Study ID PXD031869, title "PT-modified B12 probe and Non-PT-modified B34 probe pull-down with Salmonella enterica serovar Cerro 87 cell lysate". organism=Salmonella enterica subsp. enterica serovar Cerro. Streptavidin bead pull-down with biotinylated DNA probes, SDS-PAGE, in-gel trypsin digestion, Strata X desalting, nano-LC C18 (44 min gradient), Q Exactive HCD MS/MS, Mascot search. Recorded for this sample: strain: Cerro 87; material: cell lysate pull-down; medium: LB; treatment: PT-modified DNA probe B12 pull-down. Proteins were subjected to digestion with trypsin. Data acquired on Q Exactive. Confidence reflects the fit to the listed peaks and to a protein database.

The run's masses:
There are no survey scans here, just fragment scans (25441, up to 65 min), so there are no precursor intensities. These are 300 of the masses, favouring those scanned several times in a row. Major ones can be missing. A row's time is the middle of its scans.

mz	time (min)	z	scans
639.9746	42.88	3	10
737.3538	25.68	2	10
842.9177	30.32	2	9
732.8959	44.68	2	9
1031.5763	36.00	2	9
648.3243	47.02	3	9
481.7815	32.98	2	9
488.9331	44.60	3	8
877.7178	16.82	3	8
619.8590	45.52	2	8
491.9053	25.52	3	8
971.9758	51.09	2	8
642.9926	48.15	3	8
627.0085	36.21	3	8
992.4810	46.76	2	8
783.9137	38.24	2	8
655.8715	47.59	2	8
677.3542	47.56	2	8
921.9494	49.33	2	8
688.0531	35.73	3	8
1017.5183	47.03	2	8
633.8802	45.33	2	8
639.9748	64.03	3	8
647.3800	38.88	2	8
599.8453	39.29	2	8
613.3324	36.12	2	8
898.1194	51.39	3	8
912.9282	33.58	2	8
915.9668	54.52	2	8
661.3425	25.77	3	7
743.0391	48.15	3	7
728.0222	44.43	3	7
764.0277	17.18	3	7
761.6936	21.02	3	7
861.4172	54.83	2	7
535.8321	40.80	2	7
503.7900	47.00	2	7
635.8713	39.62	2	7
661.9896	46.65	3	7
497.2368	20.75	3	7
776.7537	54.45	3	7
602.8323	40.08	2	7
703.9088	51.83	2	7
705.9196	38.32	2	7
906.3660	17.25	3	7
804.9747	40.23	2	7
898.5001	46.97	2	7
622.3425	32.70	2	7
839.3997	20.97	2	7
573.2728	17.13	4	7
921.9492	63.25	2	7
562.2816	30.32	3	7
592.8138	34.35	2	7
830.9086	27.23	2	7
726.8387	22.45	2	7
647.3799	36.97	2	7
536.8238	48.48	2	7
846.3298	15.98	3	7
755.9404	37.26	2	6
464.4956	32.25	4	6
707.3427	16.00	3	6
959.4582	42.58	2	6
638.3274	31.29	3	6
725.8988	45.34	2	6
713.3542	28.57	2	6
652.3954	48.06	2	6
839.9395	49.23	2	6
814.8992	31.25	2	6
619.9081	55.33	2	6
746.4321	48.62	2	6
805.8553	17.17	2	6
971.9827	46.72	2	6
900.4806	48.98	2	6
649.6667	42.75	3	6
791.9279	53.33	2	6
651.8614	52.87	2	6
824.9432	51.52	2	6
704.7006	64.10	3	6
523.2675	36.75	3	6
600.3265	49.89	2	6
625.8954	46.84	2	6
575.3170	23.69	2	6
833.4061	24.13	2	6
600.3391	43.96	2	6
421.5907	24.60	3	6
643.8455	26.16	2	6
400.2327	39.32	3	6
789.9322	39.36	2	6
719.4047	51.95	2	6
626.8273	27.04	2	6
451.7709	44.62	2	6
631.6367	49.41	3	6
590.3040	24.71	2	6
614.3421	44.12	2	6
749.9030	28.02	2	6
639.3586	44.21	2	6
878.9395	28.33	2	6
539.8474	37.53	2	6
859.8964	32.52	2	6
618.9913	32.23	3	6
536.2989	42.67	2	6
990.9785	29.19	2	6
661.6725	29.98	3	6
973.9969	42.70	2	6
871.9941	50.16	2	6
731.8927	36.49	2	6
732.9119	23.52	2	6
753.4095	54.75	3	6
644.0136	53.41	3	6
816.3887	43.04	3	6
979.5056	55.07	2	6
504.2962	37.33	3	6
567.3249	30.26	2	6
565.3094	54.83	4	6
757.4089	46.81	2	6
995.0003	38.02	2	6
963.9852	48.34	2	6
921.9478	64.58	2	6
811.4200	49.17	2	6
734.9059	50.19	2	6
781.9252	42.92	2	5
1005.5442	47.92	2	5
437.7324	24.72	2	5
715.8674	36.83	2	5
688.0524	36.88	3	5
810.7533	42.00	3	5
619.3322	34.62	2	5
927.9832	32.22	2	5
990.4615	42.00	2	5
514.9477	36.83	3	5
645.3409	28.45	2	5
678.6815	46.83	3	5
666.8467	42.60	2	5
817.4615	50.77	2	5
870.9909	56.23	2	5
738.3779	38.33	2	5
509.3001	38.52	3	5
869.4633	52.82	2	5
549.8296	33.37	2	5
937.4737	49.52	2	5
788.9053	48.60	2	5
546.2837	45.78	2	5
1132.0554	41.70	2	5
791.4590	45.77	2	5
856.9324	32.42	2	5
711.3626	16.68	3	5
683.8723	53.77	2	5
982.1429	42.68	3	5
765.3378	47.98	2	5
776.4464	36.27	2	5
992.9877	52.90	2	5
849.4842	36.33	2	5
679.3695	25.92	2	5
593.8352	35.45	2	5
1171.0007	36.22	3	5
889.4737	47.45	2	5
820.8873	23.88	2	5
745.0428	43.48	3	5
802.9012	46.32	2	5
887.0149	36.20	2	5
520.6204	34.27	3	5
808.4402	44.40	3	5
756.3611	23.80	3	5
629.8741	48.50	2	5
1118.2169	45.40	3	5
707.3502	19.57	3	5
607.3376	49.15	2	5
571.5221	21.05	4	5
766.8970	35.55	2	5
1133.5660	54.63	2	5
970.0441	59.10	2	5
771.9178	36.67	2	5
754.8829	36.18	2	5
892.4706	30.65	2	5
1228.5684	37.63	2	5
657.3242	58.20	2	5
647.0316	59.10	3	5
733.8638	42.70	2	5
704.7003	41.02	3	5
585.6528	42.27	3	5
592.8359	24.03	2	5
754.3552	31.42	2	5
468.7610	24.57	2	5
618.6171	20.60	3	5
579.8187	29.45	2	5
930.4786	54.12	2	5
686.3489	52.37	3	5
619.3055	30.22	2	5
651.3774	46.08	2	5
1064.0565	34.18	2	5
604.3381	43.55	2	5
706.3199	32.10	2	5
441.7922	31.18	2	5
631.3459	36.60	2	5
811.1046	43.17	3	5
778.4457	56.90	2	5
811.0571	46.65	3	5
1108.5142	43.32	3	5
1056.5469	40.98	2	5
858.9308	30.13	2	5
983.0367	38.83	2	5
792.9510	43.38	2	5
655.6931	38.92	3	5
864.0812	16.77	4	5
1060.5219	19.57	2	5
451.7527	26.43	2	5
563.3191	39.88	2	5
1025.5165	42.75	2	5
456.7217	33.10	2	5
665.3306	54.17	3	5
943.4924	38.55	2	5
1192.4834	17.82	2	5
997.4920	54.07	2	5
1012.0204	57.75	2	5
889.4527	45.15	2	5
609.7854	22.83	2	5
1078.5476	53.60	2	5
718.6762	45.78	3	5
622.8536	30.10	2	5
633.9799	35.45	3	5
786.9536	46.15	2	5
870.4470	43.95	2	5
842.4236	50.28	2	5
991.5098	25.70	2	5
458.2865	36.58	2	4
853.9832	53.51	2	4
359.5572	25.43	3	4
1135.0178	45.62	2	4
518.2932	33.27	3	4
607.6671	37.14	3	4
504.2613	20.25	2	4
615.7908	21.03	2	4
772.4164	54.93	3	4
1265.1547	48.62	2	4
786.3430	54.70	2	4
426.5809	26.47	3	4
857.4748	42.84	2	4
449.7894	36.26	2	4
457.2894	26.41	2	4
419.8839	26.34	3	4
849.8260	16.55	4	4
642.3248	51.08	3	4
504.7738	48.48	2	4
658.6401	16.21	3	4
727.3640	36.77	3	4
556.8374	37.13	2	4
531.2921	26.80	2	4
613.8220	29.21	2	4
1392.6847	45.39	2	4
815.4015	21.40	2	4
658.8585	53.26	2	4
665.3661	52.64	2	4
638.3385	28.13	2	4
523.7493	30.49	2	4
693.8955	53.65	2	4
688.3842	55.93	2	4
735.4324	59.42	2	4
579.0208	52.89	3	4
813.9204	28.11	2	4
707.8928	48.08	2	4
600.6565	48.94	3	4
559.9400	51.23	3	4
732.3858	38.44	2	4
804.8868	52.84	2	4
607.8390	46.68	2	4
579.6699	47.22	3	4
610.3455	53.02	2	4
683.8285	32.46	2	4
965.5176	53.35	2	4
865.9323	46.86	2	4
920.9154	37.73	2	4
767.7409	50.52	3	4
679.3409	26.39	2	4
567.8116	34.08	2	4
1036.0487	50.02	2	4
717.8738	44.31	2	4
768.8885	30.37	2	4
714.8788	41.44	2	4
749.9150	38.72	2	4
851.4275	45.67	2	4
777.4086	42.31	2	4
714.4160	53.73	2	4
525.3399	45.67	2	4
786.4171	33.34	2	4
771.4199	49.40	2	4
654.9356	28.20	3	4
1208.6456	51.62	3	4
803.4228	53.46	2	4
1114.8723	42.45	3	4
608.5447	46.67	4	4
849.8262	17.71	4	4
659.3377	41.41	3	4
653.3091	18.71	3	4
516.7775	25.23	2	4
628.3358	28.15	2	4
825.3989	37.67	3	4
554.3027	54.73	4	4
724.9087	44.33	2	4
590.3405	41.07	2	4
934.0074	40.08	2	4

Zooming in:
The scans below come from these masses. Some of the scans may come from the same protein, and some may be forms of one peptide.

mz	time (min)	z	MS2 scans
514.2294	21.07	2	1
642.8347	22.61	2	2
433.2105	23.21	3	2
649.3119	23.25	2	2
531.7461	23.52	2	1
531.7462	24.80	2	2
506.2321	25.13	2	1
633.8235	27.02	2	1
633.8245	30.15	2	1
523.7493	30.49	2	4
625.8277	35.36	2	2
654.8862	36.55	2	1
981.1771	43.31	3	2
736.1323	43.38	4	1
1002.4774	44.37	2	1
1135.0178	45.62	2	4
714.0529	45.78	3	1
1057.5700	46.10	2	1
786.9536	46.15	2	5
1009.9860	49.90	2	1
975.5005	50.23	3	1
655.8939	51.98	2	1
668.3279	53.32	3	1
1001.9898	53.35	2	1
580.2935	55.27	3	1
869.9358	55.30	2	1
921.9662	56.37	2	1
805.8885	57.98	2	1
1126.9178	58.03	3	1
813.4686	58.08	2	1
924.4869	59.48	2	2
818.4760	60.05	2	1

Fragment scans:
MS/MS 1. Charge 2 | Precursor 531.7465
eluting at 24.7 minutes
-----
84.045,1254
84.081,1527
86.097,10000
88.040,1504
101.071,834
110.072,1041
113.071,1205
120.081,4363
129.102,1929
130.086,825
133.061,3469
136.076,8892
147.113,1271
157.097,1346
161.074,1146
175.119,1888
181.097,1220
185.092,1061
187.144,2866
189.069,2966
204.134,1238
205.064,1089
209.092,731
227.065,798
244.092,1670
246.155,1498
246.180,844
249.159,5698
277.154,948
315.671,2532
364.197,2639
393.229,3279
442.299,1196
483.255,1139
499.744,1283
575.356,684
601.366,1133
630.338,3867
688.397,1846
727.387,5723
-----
Interpreted peaks: y_1 = 175.119, y_6 = 630.338, y_6++ = 315.671, y_7 = 727.387, y_7++ = 364.197, b_2 = 189.069, a_2 = 161.074, p-CH4SO++ = 499.744, imm(F) = 120.081
Best match: GMM[Oxidation]PPGFPGR (prob. 65%) / GM[Oxidation]MPPGFPGR (prob. 25%)
Protein: Signal recognition particle protein (ffh, A0A2T9Q6H8)

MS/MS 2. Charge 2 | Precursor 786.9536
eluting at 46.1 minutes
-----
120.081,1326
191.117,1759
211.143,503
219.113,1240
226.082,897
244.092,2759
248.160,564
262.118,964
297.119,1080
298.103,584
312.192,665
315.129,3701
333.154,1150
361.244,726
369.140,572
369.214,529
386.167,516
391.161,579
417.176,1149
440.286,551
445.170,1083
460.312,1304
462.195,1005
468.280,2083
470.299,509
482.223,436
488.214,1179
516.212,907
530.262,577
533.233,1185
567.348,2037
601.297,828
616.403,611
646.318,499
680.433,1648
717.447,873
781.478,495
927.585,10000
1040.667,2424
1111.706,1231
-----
Interpreted peaks: y_2 = 248.160, y_3 = 361.244, y_4 = 460.312, y_6 = 616.403, y_7 = 717.447, y_9 = 927.585, y_10 = 1040.667, y_11 = 1111.706, b_2 = 219.113, b_3 = 333.154, b_4 = 462.195, b_5 = 533.233, b_6 = 646.318, b_4-NH3 = 445.170, b_5-NH3 = 516.212, a_2 = 191.117, LP internal = 211.143, NE-H2O internal = 226.082, NE internal = 244.092, FN internal = 262.118, NEA-H2O internal = 297.119, PLT internal = 312.192, NEA internal = 315.129, PLTG internal = 369.214, FNE internal = 391.161, PLTGV internal = 468.280, PLTGVV internal = 567.348, imm(F) = 120.081
Best match: AFNEALPLTGVVLTK (prob. 99%)
Protein: Signal recognition particle protein (ffh, A0A2T9Q6H8)

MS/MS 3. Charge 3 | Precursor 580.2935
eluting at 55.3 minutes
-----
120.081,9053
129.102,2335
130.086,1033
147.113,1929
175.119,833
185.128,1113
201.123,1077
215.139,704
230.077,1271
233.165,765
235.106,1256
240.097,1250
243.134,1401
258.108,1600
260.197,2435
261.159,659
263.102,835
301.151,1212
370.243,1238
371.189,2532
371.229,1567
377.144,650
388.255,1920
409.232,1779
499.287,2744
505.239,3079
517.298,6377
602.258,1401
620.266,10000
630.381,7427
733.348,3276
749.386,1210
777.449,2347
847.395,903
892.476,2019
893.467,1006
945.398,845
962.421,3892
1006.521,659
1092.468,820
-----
Interpreted peaks: y_1 = 147.113, y_2 = 260.197, y_3 = 388.255, y_4 = 517.298, y_5 = 630.381, y_6 = 777.449, y_7 = 892.476, y_8 = 1006.521, b_3 = 301.151, b_5 = 505.239, b_6 = 620.266, b_7 = 733.348, b_8 = 847.395, b_9 = 962.421, y_1-H2O = 129.102, y_1-NH3 = 130.086, y_3-H2O = 370.243, y_3-NH3 = 371.229, y_4-H2O = 499.287, b_6-H2O = 602.258, b_9-NH3 = 945.398, b_10-NH3 = 1092.468, LE-CO internal = 215.139, ND internal = 230.077, FL-CO internal = 233.165, FD-CO internal = 235.106, EQ-H2O internal = 240.097, LE internal = 243.134, EQ internal = 258.108, FL internal = 261.159, FD internal = 263.102, LEQ internal = 371.189, NDF internal = 377.144, imm(F) = 120.081
Best match: KGDGFDLNDFLEQLK (prob. 99%)
Protein: Signal recognition particle protein (ffh, A0A2T9Q6H8)

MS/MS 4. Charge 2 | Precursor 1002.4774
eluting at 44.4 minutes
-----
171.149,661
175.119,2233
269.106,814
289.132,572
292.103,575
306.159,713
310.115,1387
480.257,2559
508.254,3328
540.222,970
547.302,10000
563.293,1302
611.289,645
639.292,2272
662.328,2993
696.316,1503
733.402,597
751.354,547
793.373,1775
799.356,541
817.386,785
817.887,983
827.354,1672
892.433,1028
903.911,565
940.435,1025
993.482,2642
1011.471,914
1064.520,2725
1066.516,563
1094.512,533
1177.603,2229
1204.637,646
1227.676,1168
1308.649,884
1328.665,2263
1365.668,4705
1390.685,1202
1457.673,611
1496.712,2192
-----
Interpreted peaks: y_1 = 175.119, y_2 = 306.159, y_5 = 547.302, y_6 = 662.328, y_7 = 793.373, y_8 = 892.433, y_9 = 993.482, y_10 = 1064.520, y_11 = 1177.603, y_12 = 1308.649, y_13 = 1365.668, y_14 = 1496.712, y_15++ = 817.386, b_5 = 508.254, b_6 = 639.292, b_7 = 696.316, b_8 = 827.354, b_9 = 940.435, b_10 = 1011.471, b_14 = 1457.673, y_2-NH3 = 289.132, b_11-H2O = 1094.512, a_2 = 171.149, a_5 = 480.257, a_8 = 799.356, HM internal = 269.106, GDH internal = 310.115, y_15++ isotope = 817.887
Best match: VVGDHMGMLATVMN[Deamidated]GLAMR (prob. 99%)
Protein: Uridylate kinase (pyrH, P65933)

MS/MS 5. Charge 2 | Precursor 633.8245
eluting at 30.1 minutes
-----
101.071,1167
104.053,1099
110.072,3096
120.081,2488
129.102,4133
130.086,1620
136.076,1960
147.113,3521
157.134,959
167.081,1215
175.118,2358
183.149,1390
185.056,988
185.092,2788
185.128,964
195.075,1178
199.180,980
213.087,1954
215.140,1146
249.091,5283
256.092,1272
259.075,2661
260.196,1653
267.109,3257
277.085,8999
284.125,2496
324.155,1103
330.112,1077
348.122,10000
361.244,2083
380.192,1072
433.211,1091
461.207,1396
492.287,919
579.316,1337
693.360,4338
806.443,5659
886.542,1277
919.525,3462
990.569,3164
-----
Interpreted peaks: y_1 = 147.113, y_2 = 260.196, y_3 = 361.244, y_4 = 492.287, y_5 = 579.316, y_6 = 693.360, y_7 = 806.443, y_8 = 919.525, y_9 = 990.569, b_2 = 277.085, b_3 = 348.122, b_4 = 461.207, y_1-H2O = 129.102, y_1-NH3 = 130.086, b_2-CH4SO = 213.087, b_2-H2O = 259.075, b_3-CH4SO = 284.125, b_3-H2O = 330.112, a_2 = 249.091, a_4 = 433.211, AI-CO internal = 157.134, AI internal = 185.128, TL internal = 215.140, imm(M) = 104.053
Best match: M[Oxidation]EAIINSMTLK (prob. 99%)
Protein: Signal recognition particle protein (ffh, A0A2T9Q6H8)

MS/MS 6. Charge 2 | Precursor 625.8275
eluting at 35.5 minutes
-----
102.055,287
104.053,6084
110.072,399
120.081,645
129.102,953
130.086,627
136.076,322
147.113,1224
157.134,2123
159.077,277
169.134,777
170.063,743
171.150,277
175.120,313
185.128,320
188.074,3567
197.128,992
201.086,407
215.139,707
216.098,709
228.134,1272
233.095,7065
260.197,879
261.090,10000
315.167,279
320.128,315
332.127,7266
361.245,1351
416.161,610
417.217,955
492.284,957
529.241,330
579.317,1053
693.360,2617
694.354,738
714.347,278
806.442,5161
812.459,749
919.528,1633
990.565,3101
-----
Compared with scan 5, this peptide measures about 15.99 Da lighter. The peaks in common include that scan's y_2, y_3, y_4, y_5, y_6, y_7, y_8 and y_9. Moved by the same mass: that scan's b_2 to 261.090, b_3 to 332.127.
Interpreted peaks: y_1 = 147.113, y_2 = 260.197, y_3 = 361.245, y_4 = 492.284, y_5 = 579.317, y_6 = 693.360, y_7 = 806.442, y_8 = 919.528, y_9 = 990.565, b_2 = 261.090, b_3 = 332.127, y_1-H2O = 129.102, y_1-NH3 = 130.086, a_2 = 233.095, AI-CO internal = 157.134, AI internal = 185.128, TL-H2O internal = 197.128, EA internal = 201.086, TL internal = 215.139, IN internal = 228.134, INS internal = 315.167, SMT internal = 320.128, imm(E) = 102.055, imm(M) = 104.053
Best match: MEAIINSMTLK (prob. 99%)
Protein: Signal recognition particle protein (ffh, A0A2T9Q6H8)

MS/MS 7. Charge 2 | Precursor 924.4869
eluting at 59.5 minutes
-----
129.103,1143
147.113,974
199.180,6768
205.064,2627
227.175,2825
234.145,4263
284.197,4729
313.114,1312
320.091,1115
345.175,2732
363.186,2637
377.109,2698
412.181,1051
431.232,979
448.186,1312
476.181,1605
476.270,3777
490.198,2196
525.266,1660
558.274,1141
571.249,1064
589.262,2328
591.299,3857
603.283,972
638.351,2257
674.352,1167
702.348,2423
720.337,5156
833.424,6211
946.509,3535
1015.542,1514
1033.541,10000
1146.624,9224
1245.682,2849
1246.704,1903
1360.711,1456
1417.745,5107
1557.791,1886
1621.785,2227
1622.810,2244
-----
Interpreted peaks: y_1 = 147.113, y_2 = 234.145, y_3 = 363.186, y_4 = 476.270, y_5 = 591.299, y_6 = 720.337, y_7 = 833.424, y_8 = 946.509, y_9 = 1033.541, y_10 = 1146.624, y_11 = 1245.682, y_12 = 1360.711, y_13 = 1417.745, y_15 = 1621.785, b_2 = 227.175, b_3 = 284.197, b_4 = 431.232, b_6 = 603.283, b_7 = 702.348, b_10 = 1015.542, y_1-H2O = 129.103, y_3-H2O = 345.175, y_15-CH4SO = 1557.791, b_7-CH4SO = 638.351, a_2 = 199.180, a_7 = 674.352, GM[Oxidation] internal = 205.064, M[Oxidation]GD internal = 320.091, GM[Oxidation]GD internal = 377.109
Best match: ILGM[Oxidation]GDVLSLIEDIESK (prob. 99%)
Protein: Signal recognition particle protein (ffh, A0A2T9Q6H8)

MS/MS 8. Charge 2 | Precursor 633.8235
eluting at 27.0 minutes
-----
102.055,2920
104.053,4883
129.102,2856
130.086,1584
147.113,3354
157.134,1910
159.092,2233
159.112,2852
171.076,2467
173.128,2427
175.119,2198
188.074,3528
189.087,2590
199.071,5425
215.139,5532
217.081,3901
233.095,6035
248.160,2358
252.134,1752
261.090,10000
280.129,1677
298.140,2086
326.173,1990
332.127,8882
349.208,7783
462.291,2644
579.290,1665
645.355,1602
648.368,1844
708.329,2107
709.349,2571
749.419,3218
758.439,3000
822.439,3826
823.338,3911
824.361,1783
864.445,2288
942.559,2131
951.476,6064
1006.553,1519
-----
Relative to scan 6, this peptide measures about 15.99 Da heavier. The peaks in common include scan 6's b_2, b_3 and y_1. Shifted by that mass: that scan's y_6 to 709.349, y_7 to 822.439, y_9 to 1006.553.
Interpreted peaks: y_1 = 147.113, y_6 = 709.349, y_7 = 822.439, y_9 = 1006.553, b_2 = 261.090, b_3 = 332.127, y_1-H2O = 129.102, y_1-NH3 = 130.086, y_6-CH4SO = 645.355, y_7-CH4SO = 758.439, y_9-CH4SO = 942.559, a_2 = 233.095, imm(E) = 102.055, imm(M) = 104.053
Best match: MEAIINSM[Oxidation]TLK (prob. 99%)
Protein: Signal recognition particle protein (ffh, A0A2T9Q6H8)

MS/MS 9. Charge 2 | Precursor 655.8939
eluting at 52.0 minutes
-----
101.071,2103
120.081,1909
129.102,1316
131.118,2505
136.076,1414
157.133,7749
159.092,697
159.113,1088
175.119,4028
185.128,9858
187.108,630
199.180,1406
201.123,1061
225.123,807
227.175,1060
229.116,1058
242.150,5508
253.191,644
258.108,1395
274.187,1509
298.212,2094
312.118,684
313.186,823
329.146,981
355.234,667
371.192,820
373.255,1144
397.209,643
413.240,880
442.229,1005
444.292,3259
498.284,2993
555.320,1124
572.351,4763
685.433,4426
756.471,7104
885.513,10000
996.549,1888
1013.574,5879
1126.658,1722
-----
Interpreted peaks: y_1 = 175.119, y_2 = 274.187, y_3 = 373.255, y_4 = 444.292, y_5 = 572.351, y_6 = 685.433, y_7 = 756.471, y_8 = 885.513, y_9 = 1013.574, y_10 = 1126.658, b_2 = 185.128, b_3 = 298.212, y_9-NH3 = 996.549, y_9-H2O++ = 498.284, a_2 = 157.133, LL-CO internal = 199.180, LL internal = 227.175, LQ internal = 242.150, QE internal = 258.108, ALQ internal = 313.186, QEA internal = 329.146, LLQ internal = 355.234, LQE internal = 371.192, LQEA internal = 442.229, imm(Q) = 101.071
Best match: ALLQEALQAVVR (prob. 99%)
Protein: Leucine--tRNA ligase (leuS, Q8ZQZ6)

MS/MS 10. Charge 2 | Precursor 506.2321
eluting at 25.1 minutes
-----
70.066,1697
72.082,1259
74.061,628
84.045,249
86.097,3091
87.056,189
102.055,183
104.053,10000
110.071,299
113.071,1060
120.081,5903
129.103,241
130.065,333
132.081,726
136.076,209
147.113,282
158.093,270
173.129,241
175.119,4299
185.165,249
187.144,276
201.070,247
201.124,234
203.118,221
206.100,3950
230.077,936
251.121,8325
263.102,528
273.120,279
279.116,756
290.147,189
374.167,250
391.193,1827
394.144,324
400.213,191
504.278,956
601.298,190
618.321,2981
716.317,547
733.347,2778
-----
Interpreted peaks: y_1 = 175.119, y_2 = 290.147, y_3 = 391.193, y_4 = 504.278, y_5 = 618.321, y_6 = 733.347, b_2 = 279.116, b_3 = 394.144, y_1-NH3 = 158.093, y_2-NH3 = 273.120, y_3-NH3 = 374.167, y_5-NH3 = 601.298, y_6-NH3 = 716.317, a_2 = 251.121, DN internal = 230.077, FD internal = 263.102, imm(T) = 74.061, imm(L/I) = 86.097, imm(N) = 87.056, imm(M) = 104.053, imm(F) = 120.081
Best match: MFDNLTDR (prob. 99%)
Protein: Signal recognition particle protein (ffh, A0A2T9Q6H8)

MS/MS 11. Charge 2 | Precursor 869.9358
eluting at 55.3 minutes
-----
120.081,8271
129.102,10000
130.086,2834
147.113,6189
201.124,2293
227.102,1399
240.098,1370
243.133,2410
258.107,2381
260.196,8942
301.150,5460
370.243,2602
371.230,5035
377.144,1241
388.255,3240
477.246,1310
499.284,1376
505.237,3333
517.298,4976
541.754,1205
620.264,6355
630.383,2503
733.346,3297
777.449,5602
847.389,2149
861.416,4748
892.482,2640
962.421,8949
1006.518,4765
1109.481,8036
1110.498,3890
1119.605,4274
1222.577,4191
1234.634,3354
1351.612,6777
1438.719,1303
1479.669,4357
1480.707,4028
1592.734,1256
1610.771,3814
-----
Same neutral mass as scan 3, in a different charge state and at about the same time. Recurring here: scan 3's y_1, y_2, y_3, y_4, y_5, y_6, y_7 and y_8.
Interpreted peaks: y_1 = 147.113, y_2 = 260.196, y_3 = 388.255, y_4 = 517.298, y_5 = 630.383, y_6 = 777.449, y_7 = 892.482, y_8 = 1006.518, y_9 = 1119.605, y_10 = 1234.634, y_12 = 1438.719, y_14 = 1610.771, b_3 = 301.150, b_5 = 505.237, b_6 = 620.264, b_7 = 733.346, b_8 = 847.389, b_9 = 962.421, b_10 = 1109.481, b_11 = 1222.577, b_12 = 1351.612, b_13 = 1479.669, b_14 = 1592.734, y_1-H2O = 129.102, y_1-NH3 = 130.086, y_3-H2O = 370.243, y_3-NH3 = 371.230, y_4-H2O = 499.284, a_5 = 477.246, p-NH3++ = 861.416, EQ-H2O internal = 240.098, LE internal = 243.133, EQ internal = 258.107, NDF internal = 377.144, imm(F) = 120.081
Best match: KGDGFDLNDFLEQLK (prob. 99%)
Protein: Signal recognition particle protein (ffh, A0A2T9Q6H8)

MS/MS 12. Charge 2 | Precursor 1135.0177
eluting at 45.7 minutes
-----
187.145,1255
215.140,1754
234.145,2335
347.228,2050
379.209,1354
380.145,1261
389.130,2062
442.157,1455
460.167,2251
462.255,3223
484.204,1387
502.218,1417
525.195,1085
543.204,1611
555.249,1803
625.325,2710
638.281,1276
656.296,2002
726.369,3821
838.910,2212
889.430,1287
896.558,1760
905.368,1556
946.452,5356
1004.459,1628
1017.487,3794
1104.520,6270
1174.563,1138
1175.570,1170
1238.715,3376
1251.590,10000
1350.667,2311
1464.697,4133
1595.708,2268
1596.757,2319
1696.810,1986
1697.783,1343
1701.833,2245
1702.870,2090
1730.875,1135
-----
Interpreted peaks: none made
Best match: no peptide assigned

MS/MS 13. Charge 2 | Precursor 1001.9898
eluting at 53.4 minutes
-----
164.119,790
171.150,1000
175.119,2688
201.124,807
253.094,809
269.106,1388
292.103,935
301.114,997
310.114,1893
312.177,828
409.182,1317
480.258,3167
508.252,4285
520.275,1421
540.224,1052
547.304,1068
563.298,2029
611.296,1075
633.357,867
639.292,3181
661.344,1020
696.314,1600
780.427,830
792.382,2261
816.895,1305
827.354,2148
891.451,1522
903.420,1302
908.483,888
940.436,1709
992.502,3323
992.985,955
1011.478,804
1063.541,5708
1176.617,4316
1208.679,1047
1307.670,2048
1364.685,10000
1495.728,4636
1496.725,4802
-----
Compared with scan 4, this peptide measures about 0.98 Da lighter. Shared peaks include scan 4's b_5, b_6, b_7, b_8, b_9, b_10, y_1 and y_5. Moved by the same mass: scan 4's y_6 to 661.344, y_7 to 792.382, y_8 to 891.451, y_9 to 992.502, y_10 to 1063.541.
Interpreted peaks: y_1 = 175.119, y_5 = 547.304, y_6 = 661.344, y_7 = 792.382, y_8 = 891.451, y_9 = 992.502, y_10 = 1063.541, y_11 = 1176.617, y_12 = 1307.670, y_13 = 1364.685, y_14 = 1495.728, y_15++ = 816.895, b_5 = 508.252, b_6 = 639.292, b_7 = 696.314, b_8 = 827.354, b_9 = 940.436, b_10 = 1011.478, a_2 = 171.150, a_5 = 480.258, a_6 = 611.296, p-H2O++ = 992.985, TV internal = 201.124, DH internal = 253.094, HM internal = 269.106, GDH internal = 310.114, VGDH internal = 409.182, y_14 isotope = 1496.725
Best match: VVGDHMGMLATVMNGLAMR (prob. 99%)
Protein: Uridylate kinase (pyrH, P65933)

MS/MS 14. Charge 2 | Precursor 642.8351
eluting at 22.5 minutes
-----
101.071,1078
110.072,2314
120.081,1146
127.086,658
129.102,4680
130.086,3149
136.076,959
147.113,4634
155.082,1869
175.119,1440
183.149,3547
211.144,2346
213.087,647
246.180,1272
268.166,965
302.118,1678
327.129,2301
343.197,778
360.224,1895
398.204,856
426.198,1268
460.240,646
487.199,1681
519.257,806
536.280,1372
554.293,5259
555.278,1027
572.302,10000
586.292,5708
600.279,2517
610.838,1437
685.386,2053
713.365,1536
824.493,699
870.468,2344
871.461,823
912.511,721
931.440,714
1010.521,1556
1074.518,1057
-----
Interpreted peaks: y_1 = 147.113, y_2 = 246.180, y_3 = 360.224, y_5 = 572.302, y_6 = 685.386, y_6++ = 343.197, y_8 = 870.468, y_10 = 1074.518, y_11++ = 586.292, b_2 = 211.144, b_3 = 268.166, b_6 = 600.279, b_7 = 713.365, y_1-H2O = 129.102, y_1-NH3 = 130.086, y_5-H2O = 554.293, y_5-NH3 = 555.278, y_10-CH4SO = 1010.521, b_6-CH4SO = 536.280, a_2 = 183.149, p-CH4SO++ = 610.838, PG-CO internal = 127.086, PG internal = 155.082, PD internal = 213.087, PGM[Oxidation] internal = 302.118, PDN internal = 327.129, PDNV internal = 426.198, PGM[Oxidation]GQ internal = 487.199, imm(Q) = 101.071
Best match: LPGM[Oxidation]GQIPDNVK (prob. 99%)
Protein: Signal recognition particle protein (ffh, A0A2T9Q6H8)

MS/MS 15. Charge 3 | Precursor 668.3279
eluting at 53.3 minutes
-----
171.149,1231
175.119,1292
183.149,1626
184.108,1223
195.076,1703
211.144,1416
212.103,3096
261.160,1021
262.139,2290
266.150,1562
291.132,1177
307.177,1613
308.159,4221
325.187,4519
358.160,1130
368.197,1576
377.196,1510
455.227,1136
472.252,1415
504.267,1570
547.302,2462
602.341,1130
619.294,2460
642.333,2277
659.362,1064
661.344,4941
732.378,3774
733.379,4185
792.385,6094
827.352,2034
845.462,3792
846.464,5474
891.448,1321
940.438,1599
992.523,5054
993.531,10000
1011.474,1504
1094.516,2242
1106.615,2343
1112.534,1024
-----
The same neutral mass as scan 13, in a different charge state and at about the same time. Shared peaks include that scan's b_8, b_9, b_10, y_1, y_5, y_6, y_7 and y_8.
Interpreted peaks: y_1 = 175.119, y_3 = 377.196, y_5 = 547.302, y_6 = 661.344, y_7 = 792.385, y_8 = 891.448, b_8 = 827.352, b_9 = 940.438, b_10 = 1011.474, b_11-H2O = 1094.516, a_2 = 171.149
Best match: VVGDHMGMLATVMNGLAMR (prob. 99%)
Protein: Uridylate kinase (pyrH, P65933)

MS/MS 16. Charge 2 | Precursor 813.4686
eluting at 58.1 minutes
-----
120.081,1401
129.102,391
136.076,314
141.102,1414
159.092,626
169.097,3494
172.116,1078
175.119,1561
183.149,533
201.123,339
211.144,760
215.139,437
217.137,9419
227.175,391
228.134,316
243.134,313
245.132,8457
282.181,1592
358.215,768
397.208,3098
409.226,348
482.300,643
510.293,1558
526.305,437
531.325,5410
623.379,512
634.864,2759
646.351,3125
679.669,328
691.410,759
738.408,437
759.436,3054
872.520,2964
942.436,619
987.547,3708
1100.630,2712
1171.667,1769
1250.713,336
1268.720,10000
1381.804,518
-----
Interpreted peaks: y_1 = 175.119, y_5 = 531.325, y_6 = 646.351, y_7 = 759.436, y_8 = 872.520, y_9 = 987.547, y_10 = 1100.630, y_11 = 1171.667, y_12 = 1268.720, y_12++ = 634.864, y_13 = 1381.804, y_13++ = 691.410, b_2 = 245.132, b_3 = 358.215, b_5 = 526.305, y_12-H2O = 1250.713, a_2 = 217.137, PA-CO internal = 141.102, PA internal = 169.097, IP-CO internal = 183.149, TV internal = 201.123, IP internal = 211.144, II internal = 227.175, IPA internal = 282.181, PALD internal = 397.208, PALDL internal = 510.293, PALDLI internal = 623.379
Best match: MIIPALDLIDGTVVR (prob. 99%)
Protein: 1-(5-phosphoribosyl)-5-[(5-phosphoribosylamino)methylideneamino] imidazole-4-carboxamide isomerase (hisA, P10372)

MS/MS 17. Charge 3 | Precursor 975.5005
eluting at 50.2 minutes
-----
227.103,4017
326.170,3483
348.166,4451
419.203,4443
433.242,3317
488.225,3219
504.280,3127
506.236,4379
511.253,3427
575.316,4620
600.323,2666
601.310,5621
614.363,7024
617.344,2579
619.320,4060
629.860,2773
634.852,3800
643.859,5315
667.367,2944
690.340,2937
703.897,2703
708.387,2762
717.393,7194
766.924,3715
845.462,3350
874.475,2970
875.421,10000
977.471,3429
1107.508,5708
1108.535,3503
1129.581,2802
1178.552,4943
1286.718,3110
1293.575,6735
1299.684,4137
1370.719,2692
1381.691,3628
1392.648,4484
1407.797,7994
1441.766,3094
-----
Interpreted peaks: y_4 = 433.242, y_5 = 504.280, y_6 = 575.316, y_7 = 690.340, y_9 = 875.421, y_11 = 1107.508, y_12 = 1178.552, y_13 = 1293.575, y_14 = 1392.648, b_3 = 348.166, b_4 = 419.203, b_5 = 506.236, b_6 = 619.320, b_12 = 1286.718, b_12++ = 643.859, b_13++ = 717.393, b_14++ = 766.924, b_5-H2O = 488.225, b_6-H2O = 601.310, b_12-H2O++ = 634.852, b_13-H2O++ = 708.387, PVE internal = 326.170
Best match: [Gln->pyro-Glu]-QVHASIKPVETLFVVDAMTGQDAANTAK (prob. 99%)
Protein: Signal recognition particle protein (ffh, A0A2T9Q6H8)

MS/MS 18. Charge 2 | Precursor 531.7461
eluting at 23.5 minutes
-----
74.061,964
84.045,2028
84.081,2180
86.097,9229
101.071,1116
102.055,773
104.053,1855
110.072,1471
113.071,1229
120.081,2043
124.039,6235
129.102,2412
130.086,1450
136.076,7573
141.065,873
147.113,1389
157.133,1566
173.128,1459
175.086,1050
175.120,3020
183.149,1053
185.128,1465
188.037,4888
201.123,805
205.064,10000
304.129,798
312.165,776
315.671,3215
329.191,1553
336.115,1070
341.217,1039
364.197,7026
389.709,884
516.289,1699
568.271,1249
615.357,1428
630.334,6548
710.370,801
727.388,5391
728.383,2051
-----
Interpreted peaks: y_1 = 175.120, y_3 = 329.191, y_6 = 630.334, y_6++ = 315.671, y_7 = 727.388, y_7++ = 364.197, b_2 = 205.064, y_3-NH3 = 312.165, b_2-CH4SO = 141.065, imm(M) = 104.053, imm(F) = 120.081
Best match: GM[Oxidation]MPPGFPGR (prob. 99%)
Protein: Signal recognition particle protein (ffh, A0A2T9Q6H8)

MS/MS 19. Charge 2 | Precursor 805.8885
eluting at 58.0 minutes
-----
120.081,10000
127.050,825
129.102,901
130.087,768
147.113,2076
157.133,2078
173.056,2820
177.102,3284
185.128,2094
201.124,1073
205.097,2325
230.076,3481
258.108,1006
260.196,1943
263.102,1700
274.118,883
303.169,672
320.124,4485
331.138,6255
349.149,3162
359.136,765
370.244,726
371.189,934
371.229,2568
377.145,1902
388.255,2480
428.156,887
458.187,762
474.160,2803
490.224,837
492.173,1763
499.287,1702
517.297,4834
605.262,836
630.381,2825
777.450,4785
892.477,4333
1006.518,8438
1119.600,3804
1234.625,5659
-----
Against scan 11, the neutral mass is about 128.09 Da lighter. Shared peaks include that scan's y_3, y_4, y_5, y_6, y_7, y_8, y_9 and y_10. Moved by the same mass: that scan's b_3 to 173.056 (b_2 here), b_5 to 377.145 (b_4 here), b_6 to 492.173 (b_5 here), b_7 to 605.262 (b_6 here).
Interpreted peaks: y_1 = 147.113, y_2 = 260.196, y_3 = 388.255, y_4 = 517.297, y_5 = 630.381, y_6 = 777.450, y_7 = 892.477, y_8 = 1006.518, y_9 = 1119.600, y_10 = 1234.625, b_2 = 173.056, b_3 = 230.076, b_4 = 377.145, b_5 = 492.173, b_6 = 605.262, y_1-H2O = 129.102, y_1-NH3 = 130.087, y_3-H2O = 370.244, y_3-NH3 = 371.229, y_4-H2O = 499.287, b_4-H2O = 359.136, b_5-H2O = 474.160, a_4 = 349.149, GF-CO internal = 177.102, GF internal = 205.097, EQ internal = 258.108, FD internal = 263.102, DGF internal = 320.124, DLND internal = 458.187, imm(F) = 120.081
Best match: GDGFDLNDFLEQLK (prob. 99%)
Protein: Signal recognition particle protein (ffh, A0A2T9Q6H8)

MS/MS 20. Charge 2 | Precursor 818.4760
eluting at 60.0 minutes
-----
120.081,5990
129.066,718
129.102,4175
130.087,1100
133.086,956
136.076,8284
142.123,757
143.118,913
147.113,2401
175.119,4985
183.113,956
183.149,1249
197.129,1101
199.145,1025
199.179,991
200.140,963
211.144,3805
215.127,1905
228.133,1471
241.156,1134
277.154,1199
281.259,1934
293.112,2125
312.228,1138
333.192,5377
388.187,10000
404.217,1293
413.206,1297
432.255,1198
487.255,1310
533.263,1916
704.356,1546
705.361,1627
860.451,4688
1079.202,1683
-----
Interpreted peaks: none made
Best match: unidentified

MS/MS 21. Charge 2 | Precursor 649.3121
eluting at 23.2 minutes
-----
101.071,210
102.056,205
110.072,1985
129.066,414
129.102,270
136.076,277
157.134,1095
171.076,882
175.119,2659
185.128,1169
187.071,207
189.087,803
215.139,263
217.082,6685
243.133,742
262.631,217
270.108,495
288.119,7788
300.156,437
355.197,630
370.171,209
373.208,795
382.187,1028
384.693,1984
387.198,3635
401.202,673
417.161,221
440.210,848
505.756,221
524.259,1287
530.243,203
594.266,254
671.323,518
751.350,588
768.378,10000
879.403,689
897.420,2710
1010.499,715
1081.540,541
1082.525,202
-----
Interpreted peaks: y_1 = 175.119, y_3 = 387.198, y_4 = 524.259, y_5 = 671.323, y_6 = 768.378, y_6++ = 384.693, y_7 = 897.420, y_8 = 1010.499, y_8++ = 505.756, y_9 = 1081.540, b_2 = 217.082, b_3 = 288.119, b_4 = 401.202, b_5 = 530.243, y_3-NH3 = 370.171, y_6-NH3 = 751.350, y_7-H2O = 879.403, y_7-H2O++ = 440.210, b_3-H2O = 270.108, a_2 = 189.087, a_4 = 373.208, AL-CO internal = 157.134, AL internal = 185.128, DA internal = 187.071, LE-CO internal = 215.139, LE internal = 243.133, DAL internal = 300.156, PFH internal = 382.187, PFHPD internal = 594.266, imm(E) = 102.056, imm(H) = 110.072
Best match: TDALEPFHPDR (prob. 99%)
Protein: Signal recognition particle protein (ffh, A0A2T9Q6H8)

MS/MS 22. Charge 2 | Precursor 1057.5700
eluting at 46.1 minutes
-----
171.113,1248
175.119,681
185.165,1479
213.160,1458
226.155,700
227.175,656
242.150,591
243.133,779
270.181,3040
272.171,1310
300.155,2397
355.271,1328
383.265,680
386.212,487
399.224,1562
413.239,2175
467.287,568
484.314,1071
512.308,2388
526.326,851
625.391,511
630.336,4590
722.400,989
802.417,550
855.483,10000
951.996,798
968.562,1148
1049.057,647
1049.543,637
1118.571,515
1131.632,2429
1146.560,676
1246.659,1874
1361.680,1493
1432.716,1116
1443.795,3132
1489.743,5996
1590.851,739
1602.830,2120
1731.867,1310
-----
Interpreted peaks: y_1 = 175.119, y_2 = 272.171, y_3 = 386.212, y_5 = 630.336, y_7 = 855.483, y_8 = 968.562, y_9 = 1131.632, y_10 = 1246.659, y_11 = 1361.680, y_12 = 1432.716, y_13 = 1489.743, y_14 = 1602.830, y_15 = 1731.867, b_2 = 213.160, b_3 = 270.181, b_4 = 383.265, b_5 = 512.308, b_6 = 625.391, b_11 = 1146.560, a_2 = 185.165, a_4 = 355.271, a_5 = 484.314, a_11 = 1118.571, p-NH3++ = 1049.057, GL internal = 171.113, PK internal = 226.155, IGA internal = 242.150, LE internal = 243.133, GLE internal = 300.155, VGLE internal = 399.224, GLEI internal = 413.239
Best match: IVGLEIGADDYIPKPFNPR (prob. 99%)
Protein: DNA-binding dual transcriptional regulator OmpR (ompR, P0AA19)

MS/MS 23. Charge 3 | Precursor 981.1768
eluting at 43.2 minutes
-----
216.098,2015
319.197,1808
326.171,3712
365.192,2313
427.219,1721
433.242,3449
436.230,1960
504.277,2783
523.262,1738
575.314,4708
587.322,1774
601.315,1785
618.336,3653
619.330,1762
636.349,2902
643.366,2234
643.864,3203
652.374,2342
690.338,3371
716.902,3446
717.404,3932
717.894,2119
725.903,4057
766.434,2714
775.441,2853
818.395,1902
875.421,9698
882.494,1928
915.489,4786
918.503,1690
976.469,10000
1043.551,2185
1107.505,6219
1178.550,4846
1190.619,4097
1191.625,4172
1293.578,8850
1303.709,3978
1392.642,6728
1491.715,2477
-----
Compared with scan 17, this peptide measures about 17.03 Da heavier. Recurring here: scan 17's y_5, y_6, y_7, y_9, y_11, y_12, y_13 and y_14. Moved by the same mass, divided by the ion's charge: that scan's b_3 to 365.192, b_4 to 436.230, b_5 to 523.262, b_6 to 636.349, b_12++ to 652.374.
Interpreted peaks: y_3 = 319.197, y_4 = 433.242, y_5 = 504.277, y_6 = 575.314, y_7 = 690.338, y_8 = 818.395, y_9 = 875.421, y_10 = 976.469, y_11 = 1107.505, y_12 = 1178.550, y_13 = 1293.578, y_14 = 1392.642, y_15 = 1491.715, b_3 = 365.192, b_4 = 436.230, b_5 = 523.262, b_6 = 636.349, b_12++ = 652.374, b_13++ = 725.903, b_14++ = 775.441, b_16++ = 882.494, b_6-H2O = 618.336, b_6-NH3 = 619.330, b_11-NH3++ = 587.322, b_12-H2O++ = 643.366, b_12-NH3++ = 643.864, b_13-H2O++ = 716.902, b_13-NH3++ = 717.404, b_14-H2O++ = 766.434, NT internal = 216.098, PVE internal = 326.171, PVET internal = 427.219
Best match: QVHASIKPVETLFVVDAMTGQDAANTAK (prob. 99%)
Protein: Signal recognition particle protein (ffh, A0A2T9Q6H8)

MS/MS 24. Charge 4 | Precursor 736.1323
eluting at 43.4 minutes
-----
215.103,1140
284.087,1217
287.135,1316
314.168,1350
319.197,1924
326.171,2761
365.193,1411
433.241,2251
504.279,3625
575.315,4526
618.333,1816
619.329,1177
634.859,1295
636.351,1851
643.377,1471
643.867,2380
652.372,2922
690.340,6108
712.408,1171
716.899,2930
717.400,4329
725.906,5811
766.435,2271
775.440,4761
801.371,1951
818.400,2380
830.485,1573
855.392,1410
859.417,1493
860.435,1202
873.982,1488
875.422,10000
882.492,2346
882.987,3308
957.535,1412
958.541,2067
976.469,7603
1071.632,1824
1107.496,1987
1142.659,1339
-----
Same neutral mass as scan 23, at another charge and at about the same time. Shared peaks include scan 23's y_3, y_4, y_5, y_6, y_7, y_8, y_9 and y_10.
Interpreted peaks: y_3 = 319.197, y_4 = 433.241, y_5 = 504.279, y_6 = 575.315, y_7 = 690.340, y_8 = 818.400, y_9 = 875.422, y_10 = 976.469, b_3 = 365.193, b_6 = 636.351, b_12++ = 652.372, b_13++ = 725.906, b_14++ = 775.440, b_16++ = 882.492, y_8-NH3 = 801.371, b_6-H2O = 618.333, b_13-H2O++ = 716.899, b_14-H2O++ = 766.435, b_16-NH3++ = 873.982, VD internal = 215.103, TGQ internal = 287.135, VVD internal = 314.168, PVE internal = 326.171, b_13-H2O++ isotope = 717.400, b_16++ isotope = 882.987
Best match: QVHASIKPVETLFVVDAMTGQDAANTAK (prob. 99%)
Protein: Signal recognition particle protein (ffh, A0A2T9Q6H8)

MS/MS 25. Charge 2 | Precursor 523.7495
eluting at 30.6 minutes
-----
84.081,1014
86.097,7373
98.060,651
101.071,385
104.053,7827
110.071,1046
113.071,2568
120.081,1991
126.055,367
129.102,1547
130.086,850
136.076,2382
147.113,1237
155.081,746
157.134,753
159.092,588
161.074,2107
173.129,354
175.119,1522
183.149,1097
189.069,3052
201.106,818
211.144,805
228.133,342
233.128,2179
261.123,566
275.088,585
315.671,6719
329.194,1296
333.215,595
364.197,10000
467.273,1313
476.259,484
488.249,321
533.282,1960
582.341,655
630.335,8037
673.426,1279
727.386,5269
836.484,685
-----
Relative to scan 18, this peptide measures about 15.99 Da lighter. The peaks in common include that scan's y_1, y_3, y_6, y_6++, y_7 and y_7++. Moved by the same mass: scan 18's b_2 to 189.069.
Interpreted peaks: y_1 = 175.119, y_3 = 329.194, y_4 = 476.259, y_5 = 533.282, y_6 = 630.335, y_6++ = 315.671, y_7 = 727.386, y_7++ = 364.197, b_2 = 189.069, a_2 = 161.074, PG internal = 155.081, imm(M) = 104.053, imm(F) = 120.081
Best match: GMMPPGFPGR (prob. 99%)
Protein: Signal recognition particle protein (ffh, A0A2T9Q6H8)

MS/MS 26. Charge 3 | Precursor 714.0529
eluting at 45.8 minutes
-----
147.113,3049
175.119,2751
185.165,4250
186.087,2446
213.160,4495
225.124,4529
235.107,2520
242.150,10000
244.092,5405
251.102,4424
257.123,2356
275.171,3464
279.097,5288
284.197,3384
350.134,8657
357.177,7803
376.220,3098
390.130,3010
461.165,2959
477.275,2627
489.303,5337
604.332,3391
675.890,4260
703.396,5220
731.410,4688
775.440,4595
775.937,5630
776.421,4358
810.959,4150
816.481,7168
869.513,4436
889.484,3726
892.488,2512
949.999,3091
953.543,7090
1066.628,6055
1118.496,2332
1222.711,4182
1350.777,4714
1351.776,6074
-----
Interpreted peaks: y_1 = 147.113, y_3 = 275.171, y_4 = 376.220, y_5 = 489.303, y_6 = 604.332, y_7 = 703.396, y_8 = 816.481, y_9 = 953.543, y_9++ = 477.275, y_10 = 1066.628, y_12 = 1222.711, y_14 = 1350.777, y_14++ = 675.890, y_16++ = 775.440, y_17++ = 810.959, y_18++ = 892.488, y_19++ = 949.999, b_2 = 242.150, b_3 = 357.177, y_15-NH3++ = 731.410, b_2-NH3 = 225.124, VL-CO internal = 185.165, QG internal = 186.087, VL internal = 213.160, YA internal = 235.107, QD internal = 244.092, DY-CO internal = 251.102, AQG internal = 257.123, DY internal = 279.097, DYA internal = 350.134, y_16++ isotope = 775.937, y_14 isotope = 1351.776
Best match: LQDYAAQGAGVLHLVDLTGAK (prob. 99%)
Protein: 1-(5-phosphoribosyl)-5-[(5-phosphoribosylamino)methylideneamino] imidazole-4-carboxamide isomerase (hisA, P10372)

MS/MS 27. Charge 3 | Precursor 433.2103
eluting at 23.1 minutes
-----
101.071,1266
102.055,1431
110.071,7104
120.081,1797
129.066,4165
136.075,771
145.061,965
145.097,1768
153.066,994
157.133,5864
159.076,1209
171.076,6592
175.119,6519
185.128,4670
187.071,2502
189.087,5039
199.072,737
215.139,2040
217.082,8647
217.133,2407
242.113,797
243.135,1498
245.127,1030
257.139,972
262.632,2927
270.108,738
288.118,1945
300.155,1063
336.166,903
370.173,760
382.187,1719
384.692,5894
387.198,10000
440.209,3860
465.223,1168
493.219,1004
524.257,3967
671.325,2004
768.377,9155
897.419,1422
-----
The same neutral mass as scan 21, in a different charge state and at about the same time. Shared peaks include that scan's b_3, y_1, y_3, y_4, y_5, y_6, y_6++ and y_7.
Interpreted peaks: y_1 = 175.119, y_3 = 387.198, y_4 = 524.257, y_4++ = 262.632, y_5 = 671.325, y_5++ = 336.166, y_6 = 768.377, y_6++ = 384.692, y_7 = 897.419, b_2 = 217.082, b_3 = 288.118, y_3-NH3 = 370.173, y_7-H2O++ = 440.209, b_2-H2O = 199.072, b_3-H2O = 270.108, a_2 = 189.087, AL-CO internal = 157.133, DA-CO internal = 159.076, AL internal = 185.128, DA internal = 187.071, LE-CO internal = 215.139, PF-CO internal = 217.133, LE internal = 243.135, PF internal = 245.127, DAL internal = 300.155, PFH internal = 382.187, imm(E) = 102.055, imm(H) = 110.071, imm(F) = 120.081
Best match: TDALEPFHPDR (prob. 99%)
Protein: Signal recognition particle protein (ffh, A0A2T9Q6H8)

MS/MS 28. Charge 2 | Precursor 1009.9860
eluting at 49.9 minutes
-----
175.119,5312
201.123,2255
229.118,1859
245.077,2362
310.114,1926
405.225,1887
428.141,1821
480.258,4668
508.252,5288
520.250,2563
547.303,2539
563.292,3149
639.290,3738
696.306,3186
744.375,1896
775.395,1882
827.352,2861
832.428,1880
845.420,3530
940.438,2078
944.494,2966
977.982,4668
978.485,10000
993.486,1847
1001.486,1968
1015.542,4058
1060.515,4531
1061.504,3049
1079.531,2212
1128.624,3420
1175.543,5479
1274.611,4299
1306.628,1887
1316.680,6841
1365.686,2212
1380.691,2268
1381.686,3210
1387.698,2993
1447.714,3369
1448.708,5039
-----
Compared with scan 13, the neutral mass is about 15.99 Da heavier. Recurring here: scan 13's b_5, b_6, b_7, b_8, b_9, y_1 and y_5. Moved by the same mass: scan 13's y_10 to 1079.531, y_13 to 1380.691.
Interpreted peaks: y_1 = 175.119, y_5 = 547.303, y_10 = 1079.531, y_13 = 1380.691, b_5 = 508.252, b_6 = 639.290, b_7 = 696.306, b_8 = 827.352, b_9 = 940.438, y_9-CH4SO = 944.494, y_10-CH4SO = 1015.542, y_11-CH4SO = 1128.624, y_12-NH3 = 1306.628, y_13-CH4SO = 1316.680, y_14-CH4SO = 1447.714, a_5 = 480.258, p-CH4SO++ = 977.982, GDH internal = 310.114, p-CH4SO++ isotope = 978.485, y_13 isotope = 1381.686, y_14-CH4SO isotope = 1448.708
Best match: VVGDHMGMLATVM[Oxidation]NGLAMR (prob. 75%) / VVGDHMGMLATVMNGLAM[Oxidation]R (prob. 15%)
Protein: Uridylate kinase (pyrH, P65933)

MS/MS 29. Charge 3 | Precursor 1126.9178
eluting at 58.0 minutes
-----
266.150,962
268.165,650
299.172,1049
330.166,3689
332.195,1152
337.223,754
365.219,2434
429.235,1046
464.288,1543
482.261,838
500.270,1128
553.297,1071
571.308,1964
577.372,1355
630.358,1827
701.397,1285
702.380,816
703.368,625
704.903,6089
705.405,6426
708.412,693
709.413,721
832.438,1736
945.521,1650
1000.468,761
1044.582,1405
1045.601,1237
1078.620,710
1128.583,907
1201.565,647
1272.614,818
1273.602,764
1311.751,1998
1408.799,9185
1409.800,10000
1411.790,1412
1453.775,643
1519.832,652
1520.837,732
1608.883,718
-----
Interpreted peaks: y_4 = 332.195, y_7 = 630.358, y_8 = 701.397, y_9 = 832.438, y_10 = 945.521, y_11 = 1044.582, y_14 = 1311.751, y_15 = 1408.799, y_15++ = 704.903, b_3 = 330.166, b_4 = 429.235, b_5 = 500.270, b_6 = 571.308, y_16-NH3 = 1519.832, b_5-H2O = 482.261, b_6-H2O = 553.297, PPA internal = 266.150, PAV internal = 268.165, NLA internal = 299.172, PPAV internal = 365.219, PPAVV internal = 464.288, PPAVVL internal = 577.372, y_15++ isotope = 705.405, y_15 isotope = 1409.800, y_16-NH3 isotope = 1520.837
Best match: SELVAAMGEENQTLNLAAQPPAVVLMAGLQGAGK (prob. 90%)
Protein: Signal recognition particle protein (ffh, A0A2T9Q6H8)

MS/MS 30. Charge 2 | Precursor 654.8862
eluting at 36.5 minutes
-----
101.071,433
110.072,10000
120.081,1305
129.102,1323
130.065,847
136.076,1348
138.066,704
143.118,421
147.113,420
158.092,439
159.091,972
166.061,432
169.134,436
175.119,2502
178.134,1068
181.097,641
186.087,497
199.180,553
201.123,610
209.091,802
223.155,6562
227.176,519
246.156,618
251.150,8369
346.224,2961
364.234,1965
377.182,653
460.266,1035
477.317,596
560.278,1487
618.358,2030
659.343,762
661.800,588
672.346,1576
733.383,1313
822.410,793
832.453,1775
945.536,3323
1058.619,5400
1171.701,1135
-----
Interpreted peaks: y_1 = 147.113, y_8 = 832.453, y_9 = 945.536, y_10 = 1058.619, b_2 = 251.150, b_3 = 364.234, b_4 = 477.317, y_1-H2O = 129.102, b_3-H2O = 346.224, a_2 = 223.155, LL-CO internal = 199.180, SL internal = 201.123, LL internal = 227.176, imm(Q) = 101.071, imm(H) = 110.072
Best match: LHLLAQQTGSLK (prob. 70%) / anything else (prob. 30%)
Protein: DUF3300 domain-containing protein (JG555_17770, A0A7T8FG03), if the peptide is right

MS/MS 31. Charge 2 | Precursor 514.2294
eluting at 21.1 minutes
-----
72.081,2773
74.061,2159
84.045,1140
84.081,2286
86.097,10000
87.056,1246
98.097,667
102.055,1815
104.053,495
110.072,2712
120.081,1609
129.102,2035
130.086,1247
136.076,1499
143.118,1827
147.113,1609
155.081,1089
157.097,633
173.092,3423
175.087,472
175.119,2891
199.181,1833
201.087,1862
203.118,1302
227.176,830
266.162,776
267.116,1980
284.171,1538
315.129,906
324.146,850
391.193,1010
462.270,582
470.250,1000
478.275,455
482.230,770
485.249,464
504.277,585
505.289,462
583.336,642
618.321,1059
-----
Relative to scan 10, this peptide measures about 15.99 Da heavier. The peaks in common include scan 10's y_1, y_3, y_4 and y_5.
Interpreted peaks: y_1 = 175.119, y_3 = 391.193, y_4 = 504.277, y_5 = 618.321, a_2 = 267.116, p-CH4SO++ = 482.230, imm(T) = 74.061, imm(L/I) = 86.097, imm(N) = 87.056, imm(M) = 104.053, imm(F) = 120.081
Best match: M[Oxidation]FDNLTDR (prob. 99%)
Protein: Signal recognition particle protein (ffh, A0A2T9Q6H8)

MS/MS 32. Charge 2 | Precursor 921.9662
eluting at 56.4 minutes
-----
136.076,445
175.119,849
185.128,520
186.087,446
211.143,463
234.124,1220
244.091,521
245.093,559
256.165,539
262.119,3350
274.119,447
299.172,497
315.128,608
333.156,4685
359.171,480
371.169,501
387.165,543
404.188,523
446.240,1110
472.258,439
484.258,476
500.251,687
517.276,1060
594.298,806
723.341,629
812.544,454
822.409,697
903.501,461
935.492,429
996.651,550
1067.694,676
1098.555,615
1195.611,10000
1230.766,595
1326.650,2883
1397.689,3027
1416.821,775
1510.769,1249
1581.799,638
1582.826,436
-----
Interpreted peaks: y_1 = 175.119, y_5 = 594.298, y_6 = 723.341, y_7 = 822.409, y_8 = 935.492, y_9 = 1098.555, y_10 = 1195.611, y_11 = 1326.650, y_12 = 1397.689, y_13 = 1510.769, b_2 = 262.119, b_3 = 333.156, b_4 = 446.240, b_5 = 517.276, b_2-NH3 = 245.093, b_5-NH3 = 500.251, a_2 = 234.124, AL internal = 185.128, QG internal = 186.087, ALA internal = 256.165, EQG internal = 315.128, imm(Y) = 136.076
Best match: NFALAMPYLVEQGFSR (prob. 99%)
Protein: Glycerol-3-phosphate transporter (glpT, A0A2T9QC08)

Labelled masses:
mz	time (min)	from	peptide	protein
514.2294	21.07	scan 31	M[Oxidation]FDNLTDR	ffh
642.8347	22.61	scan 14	LPGM[Oxidation]GQIPDNVK	ffh
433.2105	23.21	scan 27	TDALEPFHPDR	ffh
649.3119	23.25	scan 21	TDALEPFHPDR	ffh
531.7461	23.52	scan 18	GM[Oxidation]MPPGFPGR	ffh
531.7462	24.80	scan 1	GMM[Oxidation]PPGFPGR (site uncertain)	ffh
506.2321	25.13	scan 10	MFDNLTDR	ffh
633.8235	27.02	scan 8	MEAIINSM[Oxidation]TLK	ffh
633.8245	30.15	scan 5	M[Oxidation]EAIINSMTLK	ffh
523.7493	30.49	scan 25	GMMPPGFPGR	ffh
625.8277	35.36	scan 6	MEAIINSMTLK	ffh
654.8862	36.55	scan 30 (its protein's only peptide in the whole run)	LHLLAQQTGSLK (uncertain)	DUF3300 domain-containing protein (A0A7T8FG03), if the peptide is right (rests on one peptide)
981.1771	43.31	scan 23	QVHASIKPVETLFVVDAMTGQDAANTAK	ffh
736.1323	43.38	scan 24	QVHASIKPVETLFVVDAMTGQDAANTAK	ffh
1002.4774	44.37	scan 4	VVGDHMGMLATVMN[Deamidated]GLAMR	pyrH
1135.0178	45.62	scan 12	unlabelled	-
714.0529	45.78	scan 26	LQDYAAQGAGVLHLVDLTGAK	hisA
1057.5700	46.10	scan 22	IVGLEIGADDYIPKPFNPR	ompR
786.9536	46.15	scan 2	AFNEALPLTGVVLTK	ffh
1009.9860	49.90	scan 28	VVGDHMGMLATVM[Oxidation]NGLAMR (site uncertain)	pyrH
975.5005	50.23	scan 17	[Gln->pyro-Glu]-QVHASIKPVETLFVVDAMTGQDAANTAK	ffh
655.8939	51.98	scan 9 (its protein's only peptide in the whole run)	ALLQEALQAVVR	leuS (rests on one peptide)
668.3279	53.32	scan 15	VVGDHMGMLATVMNGLAMR	pyrH
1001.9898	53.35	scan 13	VVGDHMGMLATVMNGLAMR	pyrH
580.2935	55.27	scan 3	KGDGFDLNDFLEQLK	ffh
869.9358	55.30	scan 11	KGDGFDLNDFLEQLK	ffh
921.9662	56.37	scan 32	NFALAMPYLVEQGFSR	glpT
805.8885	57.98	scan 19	GDGFDLNDFLEQLK	ffh
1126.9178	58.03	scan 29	SELVAAMGEENQTLNLAAQPPAVVLMAGLQGAGK	ffh
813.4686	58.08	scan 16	MIIPALDLIDGTVVR	hisA
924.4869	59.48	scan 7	ILGM[Oxidation]GDVLSLIEDIESK	ffh
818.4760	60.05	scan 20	unlabelled	-

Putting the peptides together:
- Scans 1, 2, 3, 5, 6, 7, 8, 10, 11, 14, 17, 18, 19, 21, 23, 24, 25, 27, 29 and 31: 11 peptides of Signal recognition particle protein (ffh, A0A2T9Q6H8). These scans cover residues 1-8, 80-113, 207-249, 279-289, 294-310, 325-339, 354-365, 376-386 and 444-453 of its 453 residues.
- Scans 16 and 26: 2 peptides of 1-(5-phosphoribosyl)-5-[(5-phosphoribosylamino)methylideneamino] imidazole-4-carboxamide isomerase (hisA, P10372). These scans cover residues 1-15 and 35-55 of its 245 residues.